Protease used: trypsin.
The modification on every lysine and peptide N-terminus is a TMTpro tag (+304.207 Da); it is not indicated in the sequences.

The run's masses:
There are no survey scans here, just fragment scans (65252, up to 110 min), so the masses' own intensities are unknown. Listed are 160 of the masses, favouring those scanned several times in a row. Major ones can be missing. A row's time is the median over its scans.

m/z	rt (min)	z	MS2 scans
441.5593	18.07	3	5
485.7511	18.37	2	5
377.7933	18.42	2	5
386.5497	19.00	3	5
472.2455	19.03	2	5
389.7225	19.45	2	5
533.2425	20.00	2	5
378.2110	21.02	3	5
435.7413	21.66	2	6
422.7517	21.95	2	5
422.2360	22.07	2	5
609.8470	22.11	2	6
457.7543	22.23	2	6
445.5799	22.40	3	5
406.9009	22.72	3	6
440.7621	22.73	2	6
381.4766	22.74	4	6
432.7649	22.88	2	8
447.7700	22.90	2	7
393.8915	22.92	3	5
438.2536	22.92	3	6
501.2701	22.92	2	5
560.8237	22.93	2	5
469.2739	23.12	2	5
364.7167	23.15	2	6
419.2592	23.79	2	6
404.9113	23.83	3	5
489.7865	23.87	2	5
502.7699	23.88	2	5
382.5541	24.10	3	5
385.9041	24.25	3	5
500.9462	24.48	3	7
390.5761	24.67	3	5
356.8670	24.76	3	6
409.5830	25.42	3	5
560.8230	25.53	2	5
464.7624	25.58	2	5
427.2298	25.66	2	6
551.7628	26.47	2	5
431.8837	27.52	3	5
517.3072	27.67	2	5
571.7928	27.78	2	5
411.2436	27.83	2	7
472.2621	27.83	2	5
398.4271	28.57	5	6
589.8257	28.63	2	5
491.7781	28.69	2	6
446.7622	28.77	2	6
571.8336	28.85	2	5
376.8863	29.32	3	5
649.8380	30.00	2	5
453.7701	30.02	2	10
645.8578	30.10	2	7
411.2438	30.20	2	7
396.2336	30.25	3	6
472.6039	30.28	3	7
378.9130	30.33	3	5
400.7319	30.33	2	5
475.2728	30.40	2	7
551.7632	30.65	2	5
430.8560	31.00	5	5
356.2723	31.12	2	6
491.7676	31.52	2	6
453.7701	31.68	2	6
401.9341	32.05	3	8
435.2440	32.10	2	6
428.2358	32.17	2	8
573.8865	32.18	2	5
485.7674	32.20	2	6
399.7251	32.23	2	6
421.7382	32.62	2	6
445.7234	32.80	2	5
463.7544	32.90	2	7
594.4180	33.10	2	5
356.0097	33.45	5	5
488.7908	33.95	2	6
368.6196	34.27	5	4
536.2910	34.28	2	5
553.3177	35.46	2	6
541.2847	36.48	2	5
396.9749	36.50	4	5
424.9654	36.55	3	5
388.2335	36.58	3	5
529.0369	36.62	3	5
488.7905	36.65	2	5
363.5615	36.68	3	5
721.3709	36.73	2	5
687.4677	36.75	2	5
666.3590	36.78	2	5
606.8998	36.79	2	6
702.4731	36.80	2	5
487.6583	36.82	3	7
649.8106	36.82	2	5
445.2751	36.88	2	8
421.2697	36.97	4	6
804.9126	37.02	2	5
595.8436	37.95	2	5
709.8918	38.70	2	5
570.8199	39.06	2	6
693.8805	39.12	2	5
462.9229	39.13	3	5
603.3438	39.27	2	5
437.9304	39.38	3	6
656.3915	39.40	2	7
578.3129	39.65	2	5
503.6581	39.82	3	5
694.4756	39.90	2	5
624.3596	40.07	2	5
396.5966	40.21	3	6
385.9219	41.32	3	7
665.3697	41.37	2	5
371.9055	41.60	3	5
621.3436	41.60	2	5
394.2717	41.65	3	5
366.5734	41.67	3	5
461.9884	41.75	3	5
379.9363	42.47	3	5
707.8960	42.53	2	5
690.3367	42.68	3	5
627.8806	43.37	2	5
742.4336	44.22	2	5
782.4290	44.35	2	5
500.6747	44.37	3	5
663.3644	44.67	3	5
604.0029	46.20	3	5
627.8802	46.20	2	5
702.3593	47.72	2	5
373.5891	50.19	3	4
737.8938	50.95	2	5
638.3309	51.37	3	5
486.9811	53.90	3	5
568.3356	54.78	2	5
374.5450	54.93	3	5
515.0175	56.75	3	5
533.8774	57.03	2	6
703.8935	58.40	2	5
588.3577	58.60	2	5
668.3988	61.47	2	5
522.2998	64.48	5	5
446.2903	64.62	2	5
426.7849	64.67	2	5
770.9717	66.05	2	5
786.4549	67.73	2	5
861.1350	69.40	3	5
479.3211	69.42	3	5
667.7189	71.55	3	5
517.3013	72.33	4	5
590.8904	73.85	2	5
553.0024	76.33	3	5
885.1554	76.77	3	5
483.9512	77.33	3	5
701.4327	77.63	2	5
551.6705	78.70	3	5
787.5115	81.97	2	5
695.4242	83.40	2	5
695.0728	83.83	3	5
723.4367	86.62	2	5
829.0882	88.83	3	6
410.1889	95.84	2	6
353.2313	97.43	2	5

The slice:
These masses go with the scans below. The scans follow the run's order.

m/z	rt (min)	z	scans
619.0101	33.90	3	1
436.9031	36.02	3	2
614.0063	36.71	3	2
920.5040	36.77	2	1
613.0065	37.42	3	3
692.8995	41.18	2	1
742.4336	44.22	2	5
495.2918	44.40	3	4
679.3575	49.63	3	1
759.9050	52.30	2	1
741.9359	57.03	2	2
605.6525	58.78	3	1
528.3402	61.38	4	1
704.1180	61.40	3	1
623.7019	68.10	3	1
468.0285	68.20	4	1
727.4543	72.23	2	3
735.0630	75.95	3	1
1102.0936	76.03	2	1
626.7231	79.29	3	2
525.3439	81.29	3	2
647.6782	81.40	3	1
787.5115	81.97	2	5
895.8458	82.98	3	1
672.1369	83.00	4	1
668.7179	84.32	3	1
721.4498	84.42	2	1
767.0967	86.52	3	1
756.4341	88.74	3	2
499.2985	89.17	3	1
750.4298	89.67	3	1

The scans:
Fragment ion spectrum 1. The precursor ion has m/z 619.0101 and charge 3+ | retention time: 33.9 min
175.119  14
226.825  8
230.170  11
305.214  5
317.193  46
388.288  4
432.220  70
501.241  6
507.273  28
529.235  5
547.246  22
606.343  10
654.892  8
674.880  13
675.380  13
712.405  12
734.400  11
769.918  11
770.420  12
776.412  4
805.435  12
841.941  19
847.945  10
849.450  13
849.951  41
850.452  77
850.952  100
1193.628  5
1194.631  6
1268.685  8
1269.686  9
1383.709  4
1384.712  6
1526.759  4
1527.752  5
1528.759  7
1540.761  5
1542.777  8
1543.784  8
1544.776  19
Best hit: SDVQAAKDDAAR
Estimated confidence: secure, 99%
Alternative assignments: n/a
Peaks accounted for:
175.119,y1
305.214,intact tag
317.193,y3
432.220,y4
507.273,b2
529.235,y5-18
547.246,y5
606.343,b3
654.892,b7^2+
674.880,y10^2+
675.380,y10^2+ isotope
712.405,b8^2+
734.400,b4
769.918,b9^2+
770.420,b9^2+ isotope
805.435,b5

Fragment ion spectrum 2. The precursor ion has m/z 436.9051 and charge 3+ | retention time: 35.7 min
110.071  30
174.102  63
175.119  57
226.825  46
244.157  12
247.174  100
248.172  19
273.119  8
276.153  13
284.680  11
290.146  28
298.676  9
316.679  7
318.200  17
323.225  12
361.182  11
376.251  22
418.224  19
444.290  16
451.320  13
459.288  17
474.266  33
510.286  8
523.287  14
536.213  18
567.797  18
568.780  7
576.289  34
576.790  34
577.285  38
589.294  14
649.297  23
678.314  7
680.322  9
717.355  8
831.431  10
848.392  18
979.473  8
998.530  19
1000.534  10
Best hit: RMQDIADR
Estimated confidence: secure, 99%
Alternative assignments: n/a
Peaks accounted for:
175.119,y1
273.119,y2-17
290.146,y2
361.182,y3
418.224,b4^2+
474.266,y4
510.286,b6^2+
567.797,b7^2+
589.294,y5
717.355,y6
848.392,y7

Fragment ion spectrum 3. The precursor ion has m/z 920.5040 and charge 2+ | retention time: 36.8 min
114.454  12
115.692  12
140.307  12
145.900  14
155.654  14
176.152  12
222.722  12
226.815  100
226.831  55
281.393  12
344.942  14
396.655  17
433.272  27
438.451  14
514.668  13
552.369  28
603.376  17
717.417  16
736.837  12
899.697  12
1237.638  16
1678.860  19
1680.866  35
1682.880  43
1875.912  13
Best hit: QAVGGQAQEDTK
Estimated confidence: probable, 90%
Alternative assignments: n/a
Peaks accounted for:
433.272,b1
552.369,y2
603.376,b3
717.417,b5
1237.638,y9

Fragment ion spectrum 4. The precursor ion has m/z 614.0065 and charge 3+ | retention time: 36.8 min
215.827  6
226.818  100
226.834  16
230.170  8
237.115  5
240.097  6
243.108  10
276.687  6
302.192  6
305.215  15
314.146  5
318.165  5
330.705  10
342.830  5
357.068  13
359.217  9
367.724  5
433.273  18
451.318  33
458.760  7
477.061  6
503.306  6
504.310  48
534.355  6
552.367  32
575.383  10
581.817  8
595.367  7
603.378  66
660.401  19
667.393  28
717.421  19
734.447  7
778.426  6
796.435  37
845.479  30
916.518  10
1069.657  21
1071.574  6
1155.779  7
Same neutral mass as scan 3, in a different charge state and at about the same time. Recurring here: that scan's b1, b3, b5 and y2.
Best hit: QAVGGQAQEDTK
Estimated confidence: secure, 99%
Alternative assignments: n/a
Peaks accounted for:
243.108,internal-GGQ
276.687,y2^2+
305.215,intact tag
314.146,internal-GGQA
433.273,b1
451.318,y1
504.310,b2
534.355,y2-18
552.367,y2
575.383,a3
603.378,b3
660.401,b4
667.393,y3
717.421,b5
778.426,y4-18
796.435,y4
845.479,b6
916.518,b7

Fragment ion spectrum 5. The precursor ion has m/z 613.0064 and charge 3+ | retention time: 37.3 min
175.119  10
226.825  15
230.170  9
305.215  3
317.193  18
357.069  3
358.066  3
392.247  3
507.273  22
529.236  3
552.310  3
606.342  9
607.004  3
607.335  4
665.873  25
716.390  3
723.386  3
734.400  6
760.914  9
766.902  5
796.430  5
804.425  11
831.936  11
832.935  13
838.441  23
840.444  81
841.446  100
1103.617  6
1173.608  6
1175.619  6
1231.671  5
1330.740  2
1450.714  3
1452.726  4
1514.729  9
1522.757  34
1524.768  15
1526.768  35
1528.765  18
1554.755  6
Best hit: SDVQAAKD(-h2o)DAAR
Estimated confidence: uncertain, 45%
Alternative assignments: SDVQAAKDD(-h2o)AAR (uncertain, 45%)
The doubt is over which residue is modified.
Peaks accounted for under the best match:
175.119,y1
305.215,intact tag
317.193,y3
392.247,b1
507.273,b2
529.236,y5
552.310,y8^2+
606.342,b3
607.004,prec-18^3+
607.335,prec-17^3+
665.873,y10^2+
716.390,b4-18
723.386,y11^2+
734.400,b4
760.914,b9^2+
796.430,b10^2+
1103.617,y8
1231.671,y9
1330.740,y10

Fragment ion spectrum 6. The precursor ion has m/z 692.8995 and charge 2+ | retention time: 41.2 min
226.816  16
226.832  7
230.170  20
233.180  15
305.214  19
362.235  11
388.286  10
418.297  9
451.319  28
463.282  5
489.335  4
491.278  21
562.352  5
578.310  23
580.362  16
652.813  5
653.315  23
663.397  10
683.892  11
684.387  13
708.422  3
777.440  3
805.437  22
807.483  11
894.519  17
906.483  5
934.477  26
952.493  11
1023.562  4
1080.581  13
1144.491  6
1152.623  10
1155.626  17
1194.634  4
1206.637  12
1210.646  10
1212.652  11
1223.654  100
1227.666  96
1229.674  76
Best hit: GESLNEK
Estimated confidence: secure, 98%
Alternative assignments: n/a
Peaks accounted for:
305.214,intact tag
362.235,b1
451.319,y1
463.282,a2
491.278,b2
562.352,y2-18
578.310,b3
580.362,y2
683.892,prec-18^2+
684.387,prec-17^2+
777.440,a5
805.437,b5
807.483,y4
894.519,y5
906.483,a6
934.477,b6
1023.562,y6

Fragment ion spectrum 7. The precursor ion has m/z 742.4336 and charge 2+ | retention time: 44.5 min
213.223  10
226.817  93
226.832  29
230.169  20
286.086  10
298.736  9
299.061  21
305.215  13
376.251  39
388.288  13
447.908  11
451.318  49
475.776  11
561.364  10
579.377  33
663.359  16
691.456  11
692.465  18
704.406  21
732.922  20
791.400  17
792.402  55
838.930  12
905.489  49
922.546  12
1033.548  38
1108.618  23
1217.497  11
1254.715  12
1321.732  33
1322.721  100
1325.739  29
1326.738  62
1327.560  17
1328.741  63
Best hit: AGETEIQK
Estimated confidence: secure, 99%
Alternative assignments: n/a
Peaks accounted for:
305.215,intact tag
376.251,b1
451.318,y1
561.364,y2-18
579.377,y2
663.359,b4
692.465,y3
792.402,b5
905.489,b6
922.546,y5
1033.548,b7
1108.618,y7

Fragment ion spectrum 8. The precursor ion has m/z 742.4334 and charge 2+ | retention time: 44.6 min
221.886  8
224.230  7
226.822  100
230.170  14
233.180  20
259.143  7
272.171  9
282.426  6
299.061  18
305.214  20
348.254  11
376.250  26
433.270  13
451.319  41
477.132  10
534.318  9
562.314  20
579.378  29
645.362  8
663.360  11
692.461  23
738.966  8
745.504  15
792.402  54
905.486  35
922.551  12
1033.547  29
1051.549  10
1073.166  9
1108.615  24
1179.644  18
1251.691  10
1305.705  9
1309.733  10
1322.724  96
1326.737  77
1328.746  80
The same precursor as scan 7 and at about the same time. Shared peaks include scan 7's b5, b6, b7, y1, y2, y3, y5 and y7.
Best hit: AGETEIQK
Estimated confidence: secure, 99%
Alternative assignments: n/a
Peaks accounted for:
305.214,intact tag
348.254,a1
376.250,b1
433.270,b2
451.319,y1
534.318,a3
562.314,b3
579.378,y2
663.360,b4
692.461,y3
792.402,b5
905.486,b6
922.551,y5
1033.547,b7
1108.615,y7

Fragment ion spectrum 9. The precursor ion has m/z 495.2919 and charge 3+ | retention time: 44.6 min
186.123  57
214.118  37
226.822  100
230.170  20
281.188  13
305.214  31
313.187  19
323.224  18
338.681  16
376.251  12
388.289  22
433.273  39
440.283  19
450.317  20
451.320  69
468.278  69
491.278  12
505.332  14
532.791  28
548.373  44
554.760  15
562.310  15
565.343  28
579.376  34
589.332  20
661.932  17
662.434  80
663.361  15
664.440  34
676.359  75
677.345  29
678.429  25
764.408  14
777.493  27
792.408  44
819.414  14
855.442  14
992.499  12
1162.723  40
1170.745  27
Same neutral mass as scan 7, at another charge and at about the same time. Recurring here: scan 7's b1, b4, b5, y1 and y2.
Best hit: AGETEIQK
Estimated confidence: secure, 99%
Alternative assignments: n/a
Peaks accounted for:
305.214,intact tag
376.251,b1
433.273,b2
451.320,y1
562.310,b3
579.376,y2
663.361,b4
764.408,a5
792.408,b5

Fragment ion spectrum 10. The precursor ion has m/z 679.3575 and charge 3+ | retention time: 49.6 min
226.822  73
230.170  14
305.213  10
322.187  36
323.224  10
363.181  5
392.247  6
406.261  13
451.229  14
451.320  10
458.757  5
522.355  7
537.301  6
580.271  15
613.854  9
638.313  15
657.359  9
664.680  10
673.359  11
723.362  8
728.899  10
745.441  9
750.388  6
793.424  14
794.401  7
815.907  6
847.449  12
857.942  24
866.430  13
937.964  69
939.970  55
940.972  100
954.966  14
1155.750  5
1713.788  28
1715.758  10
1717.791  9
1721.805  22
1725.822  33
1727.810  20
Best hit: TMGEAKTEEEFR
Estimated confidence: secure, 99%
Alternative assignments: n/a
Peaks accounted for:
305.213,intact tag
322.187,y2
406.261,b1
451.229,y3
537.301,b2
580.271,y4
613.854,b6^2+
657.359,y8^2+
673.359,prec-18^3+
723.362,b4
728.899,b8^2+
750.388,y10^2+
793.424,b9^2+
794.401,b5
815.907,y11^2+
857.942,b10^2+

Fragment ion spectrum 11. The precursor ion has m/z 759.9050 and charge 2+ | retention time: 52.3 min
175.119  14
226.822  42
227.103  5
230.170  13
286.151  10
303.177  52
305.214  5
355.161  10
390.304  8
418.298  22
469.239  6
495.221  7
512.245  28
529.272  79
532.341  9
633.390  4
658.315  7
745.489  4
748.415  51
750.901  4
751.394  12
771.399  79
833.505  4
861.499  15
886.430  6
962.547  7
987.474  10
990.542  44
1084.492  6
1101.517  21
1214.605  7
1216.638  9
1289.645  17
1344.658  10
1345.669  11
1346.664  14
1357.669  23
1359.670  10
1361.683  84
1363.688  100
Best hit: LNTDLEPEQR
Estimated confidence: secure, 99%
Alternative assignments: n/a
Peaks accounted for:
175.119,y1
227.103,internal-EP
286.151,y2-17
303.177,y2
305.214,intact tag
355.161,internal-PEQ
390.304,a1
418.298,b1
512.245,y4-17
529.272,y4
532.341,b2
633.390,b3
658.315,y5
748.415,b4
750.901,prec-18^2+
751.394,prec-17^2+
771.399,y6
833.505,a5
861.499,b5
886.430,y7
962.547,a6
987.474,y8
990.542,b6
1084.492,y9-17
1101.517,y9
1216.638,b8

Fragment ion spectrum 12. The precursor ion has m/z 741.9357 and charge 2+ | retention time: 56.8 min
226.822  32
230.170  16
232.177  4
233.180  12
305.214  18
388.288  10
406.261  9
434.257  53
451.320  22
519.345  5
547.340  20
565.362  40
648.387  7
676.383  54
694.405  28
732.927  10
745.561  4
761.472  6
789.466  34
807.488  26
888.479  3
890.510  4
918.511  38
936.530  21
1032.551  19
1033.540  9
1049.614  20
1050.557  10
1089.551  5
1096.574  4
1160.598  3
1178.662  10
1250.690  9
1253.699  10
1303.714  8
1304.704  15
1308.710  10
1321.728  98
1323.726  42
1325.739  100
Best hit: EIELENK
Estimated confidence: secure, 99%
Alternative assignments: n/a
Peaks accounted for:
305.214,intact tag
406.261,a1
434.257,b1
451.320,y1
519.345,a2
547.340,b2
565.362,y2
648.387,a3
676.383,b3
694.405,y3
732.927,prec-18^2+
761.472,a4
789.466,b4
807.488,y4
890.510,a5
918.511,b5
936.530,y5
1032.551,b6
1049.614,y6

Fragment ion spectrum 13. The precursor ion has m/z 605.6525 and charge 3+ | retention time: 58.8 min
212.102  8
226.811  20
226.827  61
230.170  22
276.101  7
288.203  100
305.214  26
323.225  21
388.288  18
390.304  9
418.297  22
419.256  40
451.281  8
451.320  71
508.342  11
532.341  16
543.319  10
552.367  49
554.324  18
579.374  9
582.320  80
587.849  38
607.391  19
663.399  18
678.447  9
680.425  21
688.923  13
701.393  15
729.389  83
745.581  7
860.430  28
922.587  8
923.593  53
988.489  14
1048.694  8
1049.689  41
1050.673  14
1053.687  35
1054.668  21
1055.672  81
Best hit: NYFMQM(ox)QTK
Estimated confidence: secure, 99%
Alternative assignments: n/a
Peaks accounted for:
305.214,intact tag
419.256,b1
451.320,y1
552.367,y2
554.324,a2
582.320,b2
663.399,y3-17
680.425,y3
701.393,a3
729.389,b3
860.430,b4
988.489,b5

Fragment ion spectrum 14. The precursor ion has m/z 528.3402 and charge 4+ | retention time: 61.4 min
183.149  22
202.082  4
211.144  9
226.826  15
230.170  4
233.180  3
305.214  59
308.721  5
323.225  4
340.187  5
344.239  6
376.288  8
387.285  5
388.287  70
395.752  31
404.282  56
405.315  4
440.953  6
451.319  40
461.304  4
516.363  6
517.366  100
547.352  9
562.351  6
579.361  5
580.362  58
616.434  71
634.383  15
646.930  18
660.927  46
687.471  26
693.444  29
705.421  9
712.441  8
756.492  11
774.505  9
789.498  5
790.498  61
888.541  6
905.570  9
Best hit: VIVASNKPLEK
Estimated confidence: secure, 99%
Alternative assignments: n/a
Peaks accounted for:
183.149,internal-PL-28
202.082,internal-SN
211.144,internal-PL
305.214,intact tag
340.187,internal-PLE
376.288,a1
395.752,y4^2+
404.282,b1
451.319,y1
517.366,b2
547.352,internal-NK
562.351,y2-18
580.362,y2
616.434,b3
634.383,internal-SNK
660.927,b7^2+
687.471,b4
693.444,y3
705.421,internal-ASNK
712.441,y7^2+
756.492,b5-18
774.505,b5
790.498,y4
888.541,b6

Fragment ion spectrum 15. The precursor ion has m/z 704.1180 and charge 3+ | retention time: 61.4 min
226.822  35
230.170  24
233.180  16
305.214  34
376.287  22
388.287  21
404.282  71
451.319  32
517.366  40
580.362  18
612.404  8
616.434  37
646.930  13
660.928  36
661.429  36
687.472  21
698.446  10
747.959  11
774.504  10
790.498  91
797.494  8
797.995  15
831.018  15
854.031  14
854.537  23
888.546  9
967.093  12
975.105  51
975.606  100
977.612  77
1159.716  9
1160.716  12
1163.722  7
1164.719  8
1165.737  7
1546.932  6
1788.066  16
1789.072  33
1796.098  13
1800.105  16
Same neutral mass as scan 14, in a different charge state and at about the same time. Shared peaks include scan 14's b3, b4, b5, b6, b7^2+, y1, y2 and y4.
Best hit: VIVASNKPLEK
Estimated confidence: secure, 99%
Alternative assignments: n/a
Peaks accounted for:
305.214,intact tag
376.287,a1
404.282,b1
451.319,y1
517.366,b2
580.362,y2
616.434,b3
660.928,b7^2+
661.429,b7^2+ isotope
687.472,b4
698.446,prec-17^3+
747.959,y8^2+
774.504,b5
790.498,y4
797.494,y9^2+
797.995,y9^2+ isotope
854.031,y10^2+
854.537,y10^2+ isotope
888.546,b6

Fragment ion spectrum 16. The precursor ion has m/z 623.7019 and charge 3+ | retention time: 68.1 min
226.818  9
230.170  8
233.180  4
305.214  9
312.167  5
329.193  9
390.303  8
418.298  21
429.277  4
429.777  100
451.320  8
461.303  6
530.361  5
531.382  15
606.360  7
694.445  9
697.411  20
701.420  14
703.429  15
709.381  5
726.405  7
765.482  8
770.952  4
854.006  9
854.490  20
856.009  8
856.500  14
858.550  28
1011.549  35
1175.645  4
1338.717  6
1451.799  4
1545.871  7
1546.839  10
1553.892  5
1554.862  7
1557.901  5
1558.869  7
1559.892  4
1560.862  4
Best hit: IIYAMDPKPGR
Estimated confidence: secure, 99%
Alternative assignments: n/a
Peaks accounted for:
305.214,intact tag
312.167,y3-17
329.193,y3
390.303,a1
418.298,b1
429.777,y5^2+
530.361,internal-PK
531.382,b2
694.445,b3
726.405,y10^2+
765.482,b4
770.952,b8^2+
858.550,y5
1011.549,b6
1175.645,y8
1338.717,y9
1451.799,y10

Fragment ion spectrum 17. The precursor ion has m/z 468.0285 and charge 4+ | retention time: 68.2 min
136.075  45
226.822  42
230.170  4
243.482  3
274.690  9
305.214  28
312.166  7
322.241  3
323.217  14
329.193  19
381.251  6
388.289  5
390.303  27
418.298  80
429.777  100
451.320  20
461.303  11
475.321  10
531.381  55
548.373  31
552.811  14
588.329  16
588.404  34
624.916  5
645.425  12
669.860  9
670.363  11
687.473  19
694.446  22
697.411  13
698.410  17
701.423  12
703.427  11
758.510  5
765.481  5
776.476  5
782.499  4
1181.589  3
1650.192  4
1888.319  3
The same neutral mass as scan 16, at another charge and at about the same time. Recurring here: scan 16's b1, b2, b3, b4, y3 and y5^2+.
Best hit: IIYAMDPKPGR
Estimated confidence: secure, 99%
Alternative assignments: n/a
Peaks accounted for:
136.075,Imm-Y
305.214,intact tag
312.166,y3-17
329.193,y3
381.251,y4^2+
390.303,a1
418.298,b1
429.777,y5^2+
531.381,b2
552.811,y7^2+
588.329,y8^2+
669.860,y9^2+
670.363,y9^2+ isotope
694.446,b3
765.481,b4

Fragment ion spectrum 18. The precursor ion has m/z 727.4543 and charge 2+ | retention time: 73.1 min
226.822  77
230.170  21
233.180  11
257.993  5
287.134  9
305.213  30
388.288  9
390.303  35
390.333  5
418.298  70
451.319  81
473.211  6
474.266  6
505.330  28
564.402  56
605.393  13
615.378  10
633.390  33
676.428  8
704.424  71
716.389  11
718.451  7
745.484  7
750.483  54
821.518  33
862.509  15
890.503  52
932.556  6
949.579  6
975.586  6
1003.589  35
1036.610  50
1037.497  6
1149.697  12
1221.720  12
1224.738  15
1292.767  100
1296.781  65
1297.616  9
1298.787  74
Best hit: ISQAWLK
Estimated confidence: secure, 99%
Alternative assignments: n/a
Peaks accounted for:
287.134,internal-SQA
305.213,intact tag
390.303,a1
418.298,b1
451.319,y1
473.211,internal-SQAW
505.330,b2
564.402,y2
605.393,a3
615.378,b3-18
633.390,b3
676.428,a4
704.424,b4
718.451,prec-18^2+
750.483,y3
821.518,y4
862.509,a5
890.503,b5
932.556,y5-17
949.579,y5
975.586,a6
1003.589,b6
1036.610,y6

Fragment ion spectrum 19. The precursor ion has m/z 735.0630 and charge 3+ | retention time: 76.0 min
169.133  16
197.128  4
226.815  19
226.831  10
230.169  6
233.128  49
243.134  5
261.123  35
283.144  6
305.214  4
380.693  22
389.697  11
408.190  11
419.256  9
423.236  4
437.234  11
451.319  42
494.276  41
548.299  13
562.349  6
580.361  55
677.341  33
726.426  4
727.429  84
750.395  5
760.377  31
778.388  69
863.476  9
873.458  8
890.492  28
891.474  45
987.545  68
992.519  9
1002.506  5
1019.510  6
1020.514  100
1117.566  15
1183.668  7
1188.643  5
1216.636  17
Best hit: NEETLEPVPYFQ(deam)K
Estimated confidence: secure, 99%
Alternative assignments: n/a
Peaks accounted for:
169.133,internal-PV-28
197.128,internal-PV
233.128,internal-PY-28
243.134,internal-LE
261.123,internal-PY
305.214,intact tag
408.190,internal-PYF
419.256,b1
437.234,y4-17^2+
451.319,y1
494.276,y5^2+
548.299,b2
562.349,y2-18
580.361,y2
677.341,b3
727.429,y3
750.395,a4
760.377,b4-18
778.388,b4
863.476,a5
873.458,b5-18
890.492,y4
891.474,b5
987.545,y5
992.519,a6
1002.506,b6-18
1020.514,b6
1117.566,b7
1183.668,y7
1188.643,a8
1216.636,b8

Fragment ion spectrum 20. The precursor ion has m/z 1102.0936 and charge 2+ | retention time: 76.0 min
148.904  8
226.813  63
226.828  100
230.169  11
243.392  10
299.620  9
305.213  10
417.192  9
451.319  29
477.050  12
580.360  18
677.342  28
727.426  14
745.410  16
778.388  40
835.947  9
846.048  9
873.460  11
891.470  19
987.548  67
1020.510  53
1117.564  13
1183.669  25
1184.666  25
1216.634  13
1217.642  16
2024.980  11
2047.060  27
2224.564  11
The same neutral mass as scan 19, at another charge and at about the same time. Recurring here: scan 19's b6, b7, b8, y1, y2, y3, y5 and y7.
Best hit: NEETLEPVPYFQ(deam)K
Estimated confidence: secure, 99%
Alternative assignments: n/a
Peaks accounted for:
305.213,intact tag
451.319,y1
580.360,y2
677.342,b3
727.426,y3
778.388,b4
873.460,b5-18
891.470,b5
987.548,y5
1020.510,b6
1117.564,b7
1183.669,y7
1184.666,y7 isotope
1216.634,b8
1217.642,b8 isotope

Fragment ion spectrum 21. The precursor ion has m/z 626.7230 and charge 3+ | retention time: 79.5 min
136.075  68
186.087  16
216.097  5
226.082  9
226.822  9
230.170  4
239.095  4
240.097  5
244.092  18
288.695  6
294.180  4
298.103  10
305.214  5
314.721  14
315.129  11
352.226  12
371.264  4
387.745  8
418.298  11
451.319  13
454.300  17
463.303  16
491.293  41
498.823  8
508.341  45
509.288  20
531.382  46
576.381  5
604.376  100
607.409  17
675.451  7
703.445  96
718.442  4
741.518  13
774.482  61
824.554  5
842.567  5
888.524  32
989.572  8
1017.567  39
Best hit: LIPLTTAEQVGK
Estimated confidence: secure, 99%
Alternative assignments: n/a
Peaks accounted for:
305.214,intact tag
418.298,b1
451.319,y1
508.341,y2
531.382,b2
607.409,y3
718.442,y4-17
741.518,b4
824.554,b5-18
842.567,b5

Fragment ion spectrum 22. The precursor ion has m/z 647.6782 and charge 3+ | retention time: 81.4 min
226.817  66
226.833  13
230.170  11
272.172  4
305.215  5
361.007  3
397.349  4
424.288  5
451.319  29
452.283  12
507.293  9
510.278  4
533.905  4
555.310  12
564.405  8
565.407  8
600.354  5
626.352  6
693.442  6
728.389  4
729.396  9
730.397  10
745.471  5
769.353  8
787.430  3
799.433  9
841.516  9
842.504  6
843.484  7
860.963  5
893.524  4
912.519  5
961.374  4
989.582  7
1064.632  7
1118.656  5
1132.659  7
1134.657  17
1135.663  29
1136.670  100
Best hit: SYPFIFLSGDTHPR
Estimated confidence: probable, 90%
Alternative assignments: n/a
Peaks accounted for:
272.172,y2
305.215,intact tag
510.278,y4
555.310,b2
769.353,y7
799.433,b4
912.519,b5

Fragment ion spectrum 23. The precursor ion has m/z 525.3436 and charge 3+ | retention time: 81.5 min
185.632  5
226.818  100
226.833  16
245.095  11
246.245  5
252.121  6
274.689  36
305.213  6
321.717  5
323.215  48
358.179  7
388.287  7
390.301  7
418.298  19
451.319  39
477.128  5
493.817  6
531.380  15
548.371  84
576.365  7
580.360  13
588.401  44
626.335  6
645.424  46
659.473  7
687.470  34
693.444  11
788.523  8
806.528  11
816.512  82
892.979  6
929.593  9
Best hit: LLGVEIPPK
Estimated confidence: secure, 99%
Alternative assignments: n/a
Peaks accounted for:
274.689,y2^2+
305.213,intact tag
323.215,y3^2+
390.301,a1
418.298,b1
451.319,y1
493.817,y6^2+
531.380,b2
548.371,y2
588.401,b3
645.424,y3
659.473,a4
687.470,b4
788.523,a5
816.512,b5
929.593,b6

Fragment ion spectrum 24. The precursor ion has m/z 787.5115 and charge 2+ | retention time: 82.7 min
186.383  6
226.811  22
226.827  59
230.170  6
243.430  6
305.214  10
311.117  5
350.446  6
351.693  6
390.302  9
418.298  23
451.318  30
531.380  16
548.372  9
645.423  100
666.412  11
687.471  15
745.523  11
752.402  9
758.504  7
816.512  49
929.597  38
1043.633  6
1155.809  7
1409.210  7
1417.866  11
Same neutral mass as scan 23, in a different charge state. Shared peaks include that scan's b1, b2, b4, b5, b6, y1, y2 and y3.
Best hit: LLGVEIPPK
Estimated confidence: secure, 99%
Alternative assignments: n/a
Peaks accounted for:
305.214,intact tag
390.302,a1
418.298,b1
451.318,y1
531.380,b2
548.372,y2
645.423,y3
687.471,b4
758.504,y4
816.512,b5
929.597,b6
1043.633,y7

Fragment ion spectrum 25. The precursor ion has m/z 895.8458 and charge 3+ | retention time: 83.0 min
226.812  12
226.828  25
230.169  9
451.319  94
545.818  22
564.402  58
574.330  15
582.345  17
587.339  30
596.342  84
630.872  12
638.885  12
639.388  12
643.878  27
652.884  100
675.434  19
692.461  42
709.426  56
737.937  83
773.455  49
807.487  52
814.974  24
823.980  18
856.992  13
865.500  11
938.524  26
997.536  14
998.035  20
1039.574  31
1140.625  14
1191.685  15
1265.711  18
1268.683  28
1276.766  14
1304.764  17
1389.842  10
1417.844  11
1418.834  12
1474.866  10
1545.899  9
Best hit: RQPFVASTLLGATTMDQLK
Estimated confidence: secure, 99%
Alternative assignments: n/a
Peaks accounted for:
451.319,y1
545.818,b7^2+
564.402,y2
587.339,b8-18^2+
596.342,b8^2+
643.878,b9-18^2+
652.884,b9^2+
675.434,y3-17
692.461,y3
709.426,b10^2+
737.937,b11^2+
773.455,b12^2+
807.487,y4
814.974,b13-18^2+
823.980,b13^2+
865.500,b14-18^2+
938.524,y5
997.536,b16^2+
998.035,b16^2+ isotope
1039.574,y6
1140.625,y7
1191.685,b8
1268.683,y9
1276.766,a9
1304.764,b9
1389.842,a10
1417.844,b10
1474.866,b11
1545.899,b12

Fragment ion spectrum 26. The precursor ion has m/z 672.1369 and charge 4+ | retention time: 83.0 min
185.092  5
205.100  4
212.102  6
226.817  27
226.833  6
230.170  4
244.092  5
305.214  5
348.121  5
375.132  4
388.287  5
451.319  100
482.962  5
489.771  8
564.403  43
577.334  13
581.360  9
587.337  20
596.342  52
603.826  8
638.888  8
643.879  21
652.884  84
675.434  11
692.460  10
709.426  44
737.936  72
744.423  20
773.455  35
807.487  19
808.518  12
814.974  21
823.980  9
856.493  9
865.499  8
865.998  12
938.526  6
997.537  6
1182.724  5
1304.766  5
The same neutral mass as scan 25, in a different charge state and at about the same time. Shared peaks include scan 25's b12^2+, b13^2+, b16^2+, y1, y2, y3, y4 and y5.
Best hit: RQPFVASTLLGATTMDQLK
Estimated confidence: secure, 99%
Alternative assignments: n/a
Peaks accounted for:
244.092,internal-DQ
305.214,intact tag
348.121,internal-TMD
375.132,internal-MDQ
451.319,y1
564.403,y2
587.337,b8-18^2+
596.342,b8^2+
643.879,b9-18^2+
652.884,b9^2+
675.434,y3-17
692.460,y3
709.426,b10^2+
737.936,b11^2+
773.455,b12^2+
807.487,y4
814.974,b13-18^2+
823.980,b13^2+
865.499,b14-18^2+
865.998,b14-17^2+
938.526,y5
997.537,b16^2+
1304.766,b9

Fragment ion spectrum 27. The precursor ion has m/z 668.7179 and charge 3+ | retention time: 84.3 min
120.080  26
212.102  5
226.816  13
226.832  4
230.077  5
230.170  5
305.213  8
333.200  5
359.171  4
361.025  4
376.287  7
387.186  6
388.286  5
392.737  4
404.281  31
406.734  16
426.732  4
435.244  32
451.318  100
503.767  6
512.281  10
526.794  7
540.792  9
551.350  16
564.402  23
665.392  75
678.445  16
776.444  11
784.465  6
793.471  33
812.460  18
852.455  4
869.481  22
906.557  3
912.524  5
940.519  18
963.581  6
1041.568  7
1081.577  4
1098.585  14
Best hit: VFNFGATGIDNIK
Estimated confidence: secure, 99%
Alternative assignments: n/a
Peaks accounted for:
120.080,Imm-F
230.077,internal-DN
305.213,intact tag
376.287,a1
387.186,internal-TGID
404.281,b1
451.318,y1
551.350,b2
564.402,y2
665.392,b3
678.445,y3
776.444,y4-17
784.465,a4
793.471,y4
812.460,b4
852.455,b5-17
869.481,b5
906.557,y5
912.524,a6
940.519,b6
963.581,y6
1041.568,b7
1098.585,b8

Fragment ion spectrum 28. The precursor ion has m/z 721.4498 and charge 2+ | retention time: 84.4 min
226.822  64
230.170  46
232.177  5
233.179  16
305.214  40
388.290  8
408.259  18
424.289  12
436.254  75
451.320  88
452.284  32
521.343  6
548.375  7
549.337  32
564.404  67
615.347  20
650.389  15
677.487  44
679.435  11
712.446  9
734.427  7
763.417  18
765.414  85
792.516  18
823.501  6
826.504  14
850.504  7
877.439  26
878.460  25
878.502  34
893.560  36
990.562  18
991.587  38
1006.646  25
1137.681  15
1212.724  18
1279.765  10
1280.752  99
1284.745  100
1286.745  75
Best hit: MITDLLK
Estimated confidence: secure, 99%
Alternative assignments: n/a
Peaks accounted for:
305.214,intact tag
408.259,a1
436.254,b1
451.320,y1
521.343,a2
549.337,b2
564.404,y2
650.389,b3
677.487,y3
712.446,prec-18^2+
765.414,b4
792.516,y4
850.504,a5
878.502,b5
893.560,y5
991.587,b6
1006.646,y6

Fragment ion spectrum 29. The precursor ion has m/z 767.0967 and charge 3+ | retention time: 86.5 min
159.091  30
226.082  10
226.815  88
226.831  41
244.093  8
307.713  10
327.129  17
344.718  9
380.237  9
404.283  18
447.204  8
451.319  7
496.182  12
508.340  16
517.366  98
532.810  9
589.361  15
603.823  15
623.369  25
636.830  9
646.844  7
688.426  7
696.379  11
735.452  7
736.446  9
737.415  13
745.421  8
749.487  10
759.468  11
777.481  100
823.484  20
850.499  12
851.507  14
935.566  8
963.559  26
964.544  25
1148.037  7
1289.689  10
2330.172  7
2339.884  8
Best hit: LTW(diox)LNVNDALSIDGK
Estimated confidence: probable, 85%
Alternative assignments: something else (outside chance, 15%)
Peaks accounted for:
159.091,Imm-W
451.319,y1
508.340,y2
623.369,y3
736.446,y4
737.415,b3
823.484,y5
850.499,b4
964.544,b5

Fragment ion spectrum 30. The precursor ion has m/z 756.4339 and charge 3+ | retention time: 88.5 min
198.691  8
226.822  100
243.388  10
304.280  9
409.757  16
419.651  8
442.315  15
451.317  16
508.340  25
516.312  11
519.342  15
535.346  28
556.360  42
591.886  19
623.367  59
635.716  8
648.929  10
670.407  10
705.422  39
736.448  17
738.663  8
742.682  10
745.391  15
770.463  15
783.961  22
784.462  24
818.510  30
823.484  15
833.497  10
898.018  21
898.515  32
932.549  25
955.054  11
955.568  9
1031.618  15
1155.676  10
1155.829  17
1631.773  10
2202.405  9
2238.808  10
Against scan 29, the neutral mass is about 31.99 Da lighter. Recurring here: that scan's y1, y2, y3, y4 and y5. Shifted by that mass: that scan's b3 to 705.422, b4 to 818.510, b5 to 932.549.
Best hit: LTWLNVNDALSIDGK
Estimated confidence: secure, 99%
Alternative assignments: n/a
Peaks accounted for:
451.317,y1
508.340,y2
519.342,b2
623.367,y3
705.422,b3
736.448,y4
818.510,b4
823.484,y5
932.549,b5
1031.618,b6

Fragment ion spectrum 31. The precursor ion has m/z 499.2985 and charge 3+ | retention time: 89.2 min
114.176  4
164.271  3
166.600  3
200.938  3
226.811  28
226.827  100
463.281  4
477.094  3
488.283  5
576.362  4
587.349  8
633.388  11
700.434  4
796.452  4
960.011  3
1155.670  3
Best hit: SAIGYIVEALR
Estimated confidence: secure, 99%
Alternative assignments: n/a
Peaks accounted for:
463.281,b2
488.283,y4
576.362,b3
587.349,y5
633.388,b4
700.434,y6
796.452,b5

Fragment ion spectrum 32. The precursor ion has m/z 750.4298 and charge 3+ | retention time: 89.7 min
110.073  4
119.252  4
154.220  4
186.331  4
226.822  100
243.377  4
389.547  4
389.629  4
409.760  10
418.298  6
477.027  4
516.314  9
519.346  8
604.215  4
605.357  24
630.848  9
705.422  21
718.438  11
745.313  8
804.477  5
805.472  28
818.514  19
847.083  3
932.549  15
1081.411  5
Compared with scan 30, the neutral mass is about 18.01 Da lighter. Shared peaks include scan 30's b2, b3, b4 and b5. Shifted by that mass: that scan's y3 to 605.357, y4 to 718.438, y5 to 805.472.
Best hit: LTWLNVNDALSID(-h2o)GK
Estimated confidence: probable, 90%
Alternative assignments: n/a
Peaks accounted for:
418.298,b1
519.346,b2
605.357,y3
705.422,b3
718.438,y4
805.472,y5
818.514,b4
932.549,b5

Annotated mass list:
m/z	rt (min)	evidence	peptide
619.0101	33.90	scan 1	SDVQAAKDDAAR
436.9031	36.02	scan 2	RMQDIADR
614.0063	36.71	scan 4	QAVGGQAQEDTK
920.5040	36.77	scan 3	QAVGGQAQEDTK
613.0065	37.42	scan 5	SDVQAAKD(-h2o)DAAR (site uncertain)
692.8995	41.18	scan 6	GESLNEK
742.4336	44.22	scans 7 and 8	AGETEIQK
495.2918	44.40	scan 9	AGETEIQK
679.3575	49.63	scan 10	TMGEAKTEEEFR
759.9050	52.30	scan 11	LNTDLEPEQR
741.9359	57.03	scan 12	EIELENK
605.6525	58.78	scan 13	NYFMQM(ox)QTK
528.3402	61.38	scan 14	VIVASNKPLEK
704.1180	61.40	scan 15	VIVASNKPLEK
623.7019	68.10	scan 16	IIYAMDPKPGR
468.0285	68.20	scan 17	IIYAMDPKPGR
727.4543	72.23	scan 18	ISQAWLK
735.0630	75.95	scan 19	NEETLEPVPYFQ(deam)K
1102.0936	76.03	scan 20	NEETLEPVPYFQ(deam)K
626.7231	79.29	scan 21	LIPLTTAEQVGK
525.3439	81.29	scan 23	LLGVEIPPK
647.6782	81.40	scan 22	SYPFIFLSGDTHPR
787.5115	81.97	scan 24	LLGVEIPPK
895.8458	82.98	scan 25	RQPFVASTLLGATTMDQLK
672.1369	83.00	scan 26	RQPFVASTLLGATTMDQLK
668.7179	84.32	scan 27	VFNFGATGIDNIK
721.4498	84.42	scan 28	MITDLLK
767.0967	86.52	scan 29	LTW(diox)LNVNDALSIDGK
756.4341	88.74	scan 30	LTWLNVNDALSIDGK
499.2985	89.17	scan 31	SAIGYIVEALR
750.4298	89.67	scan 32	LTWLNVNDALSID(-h2o)GK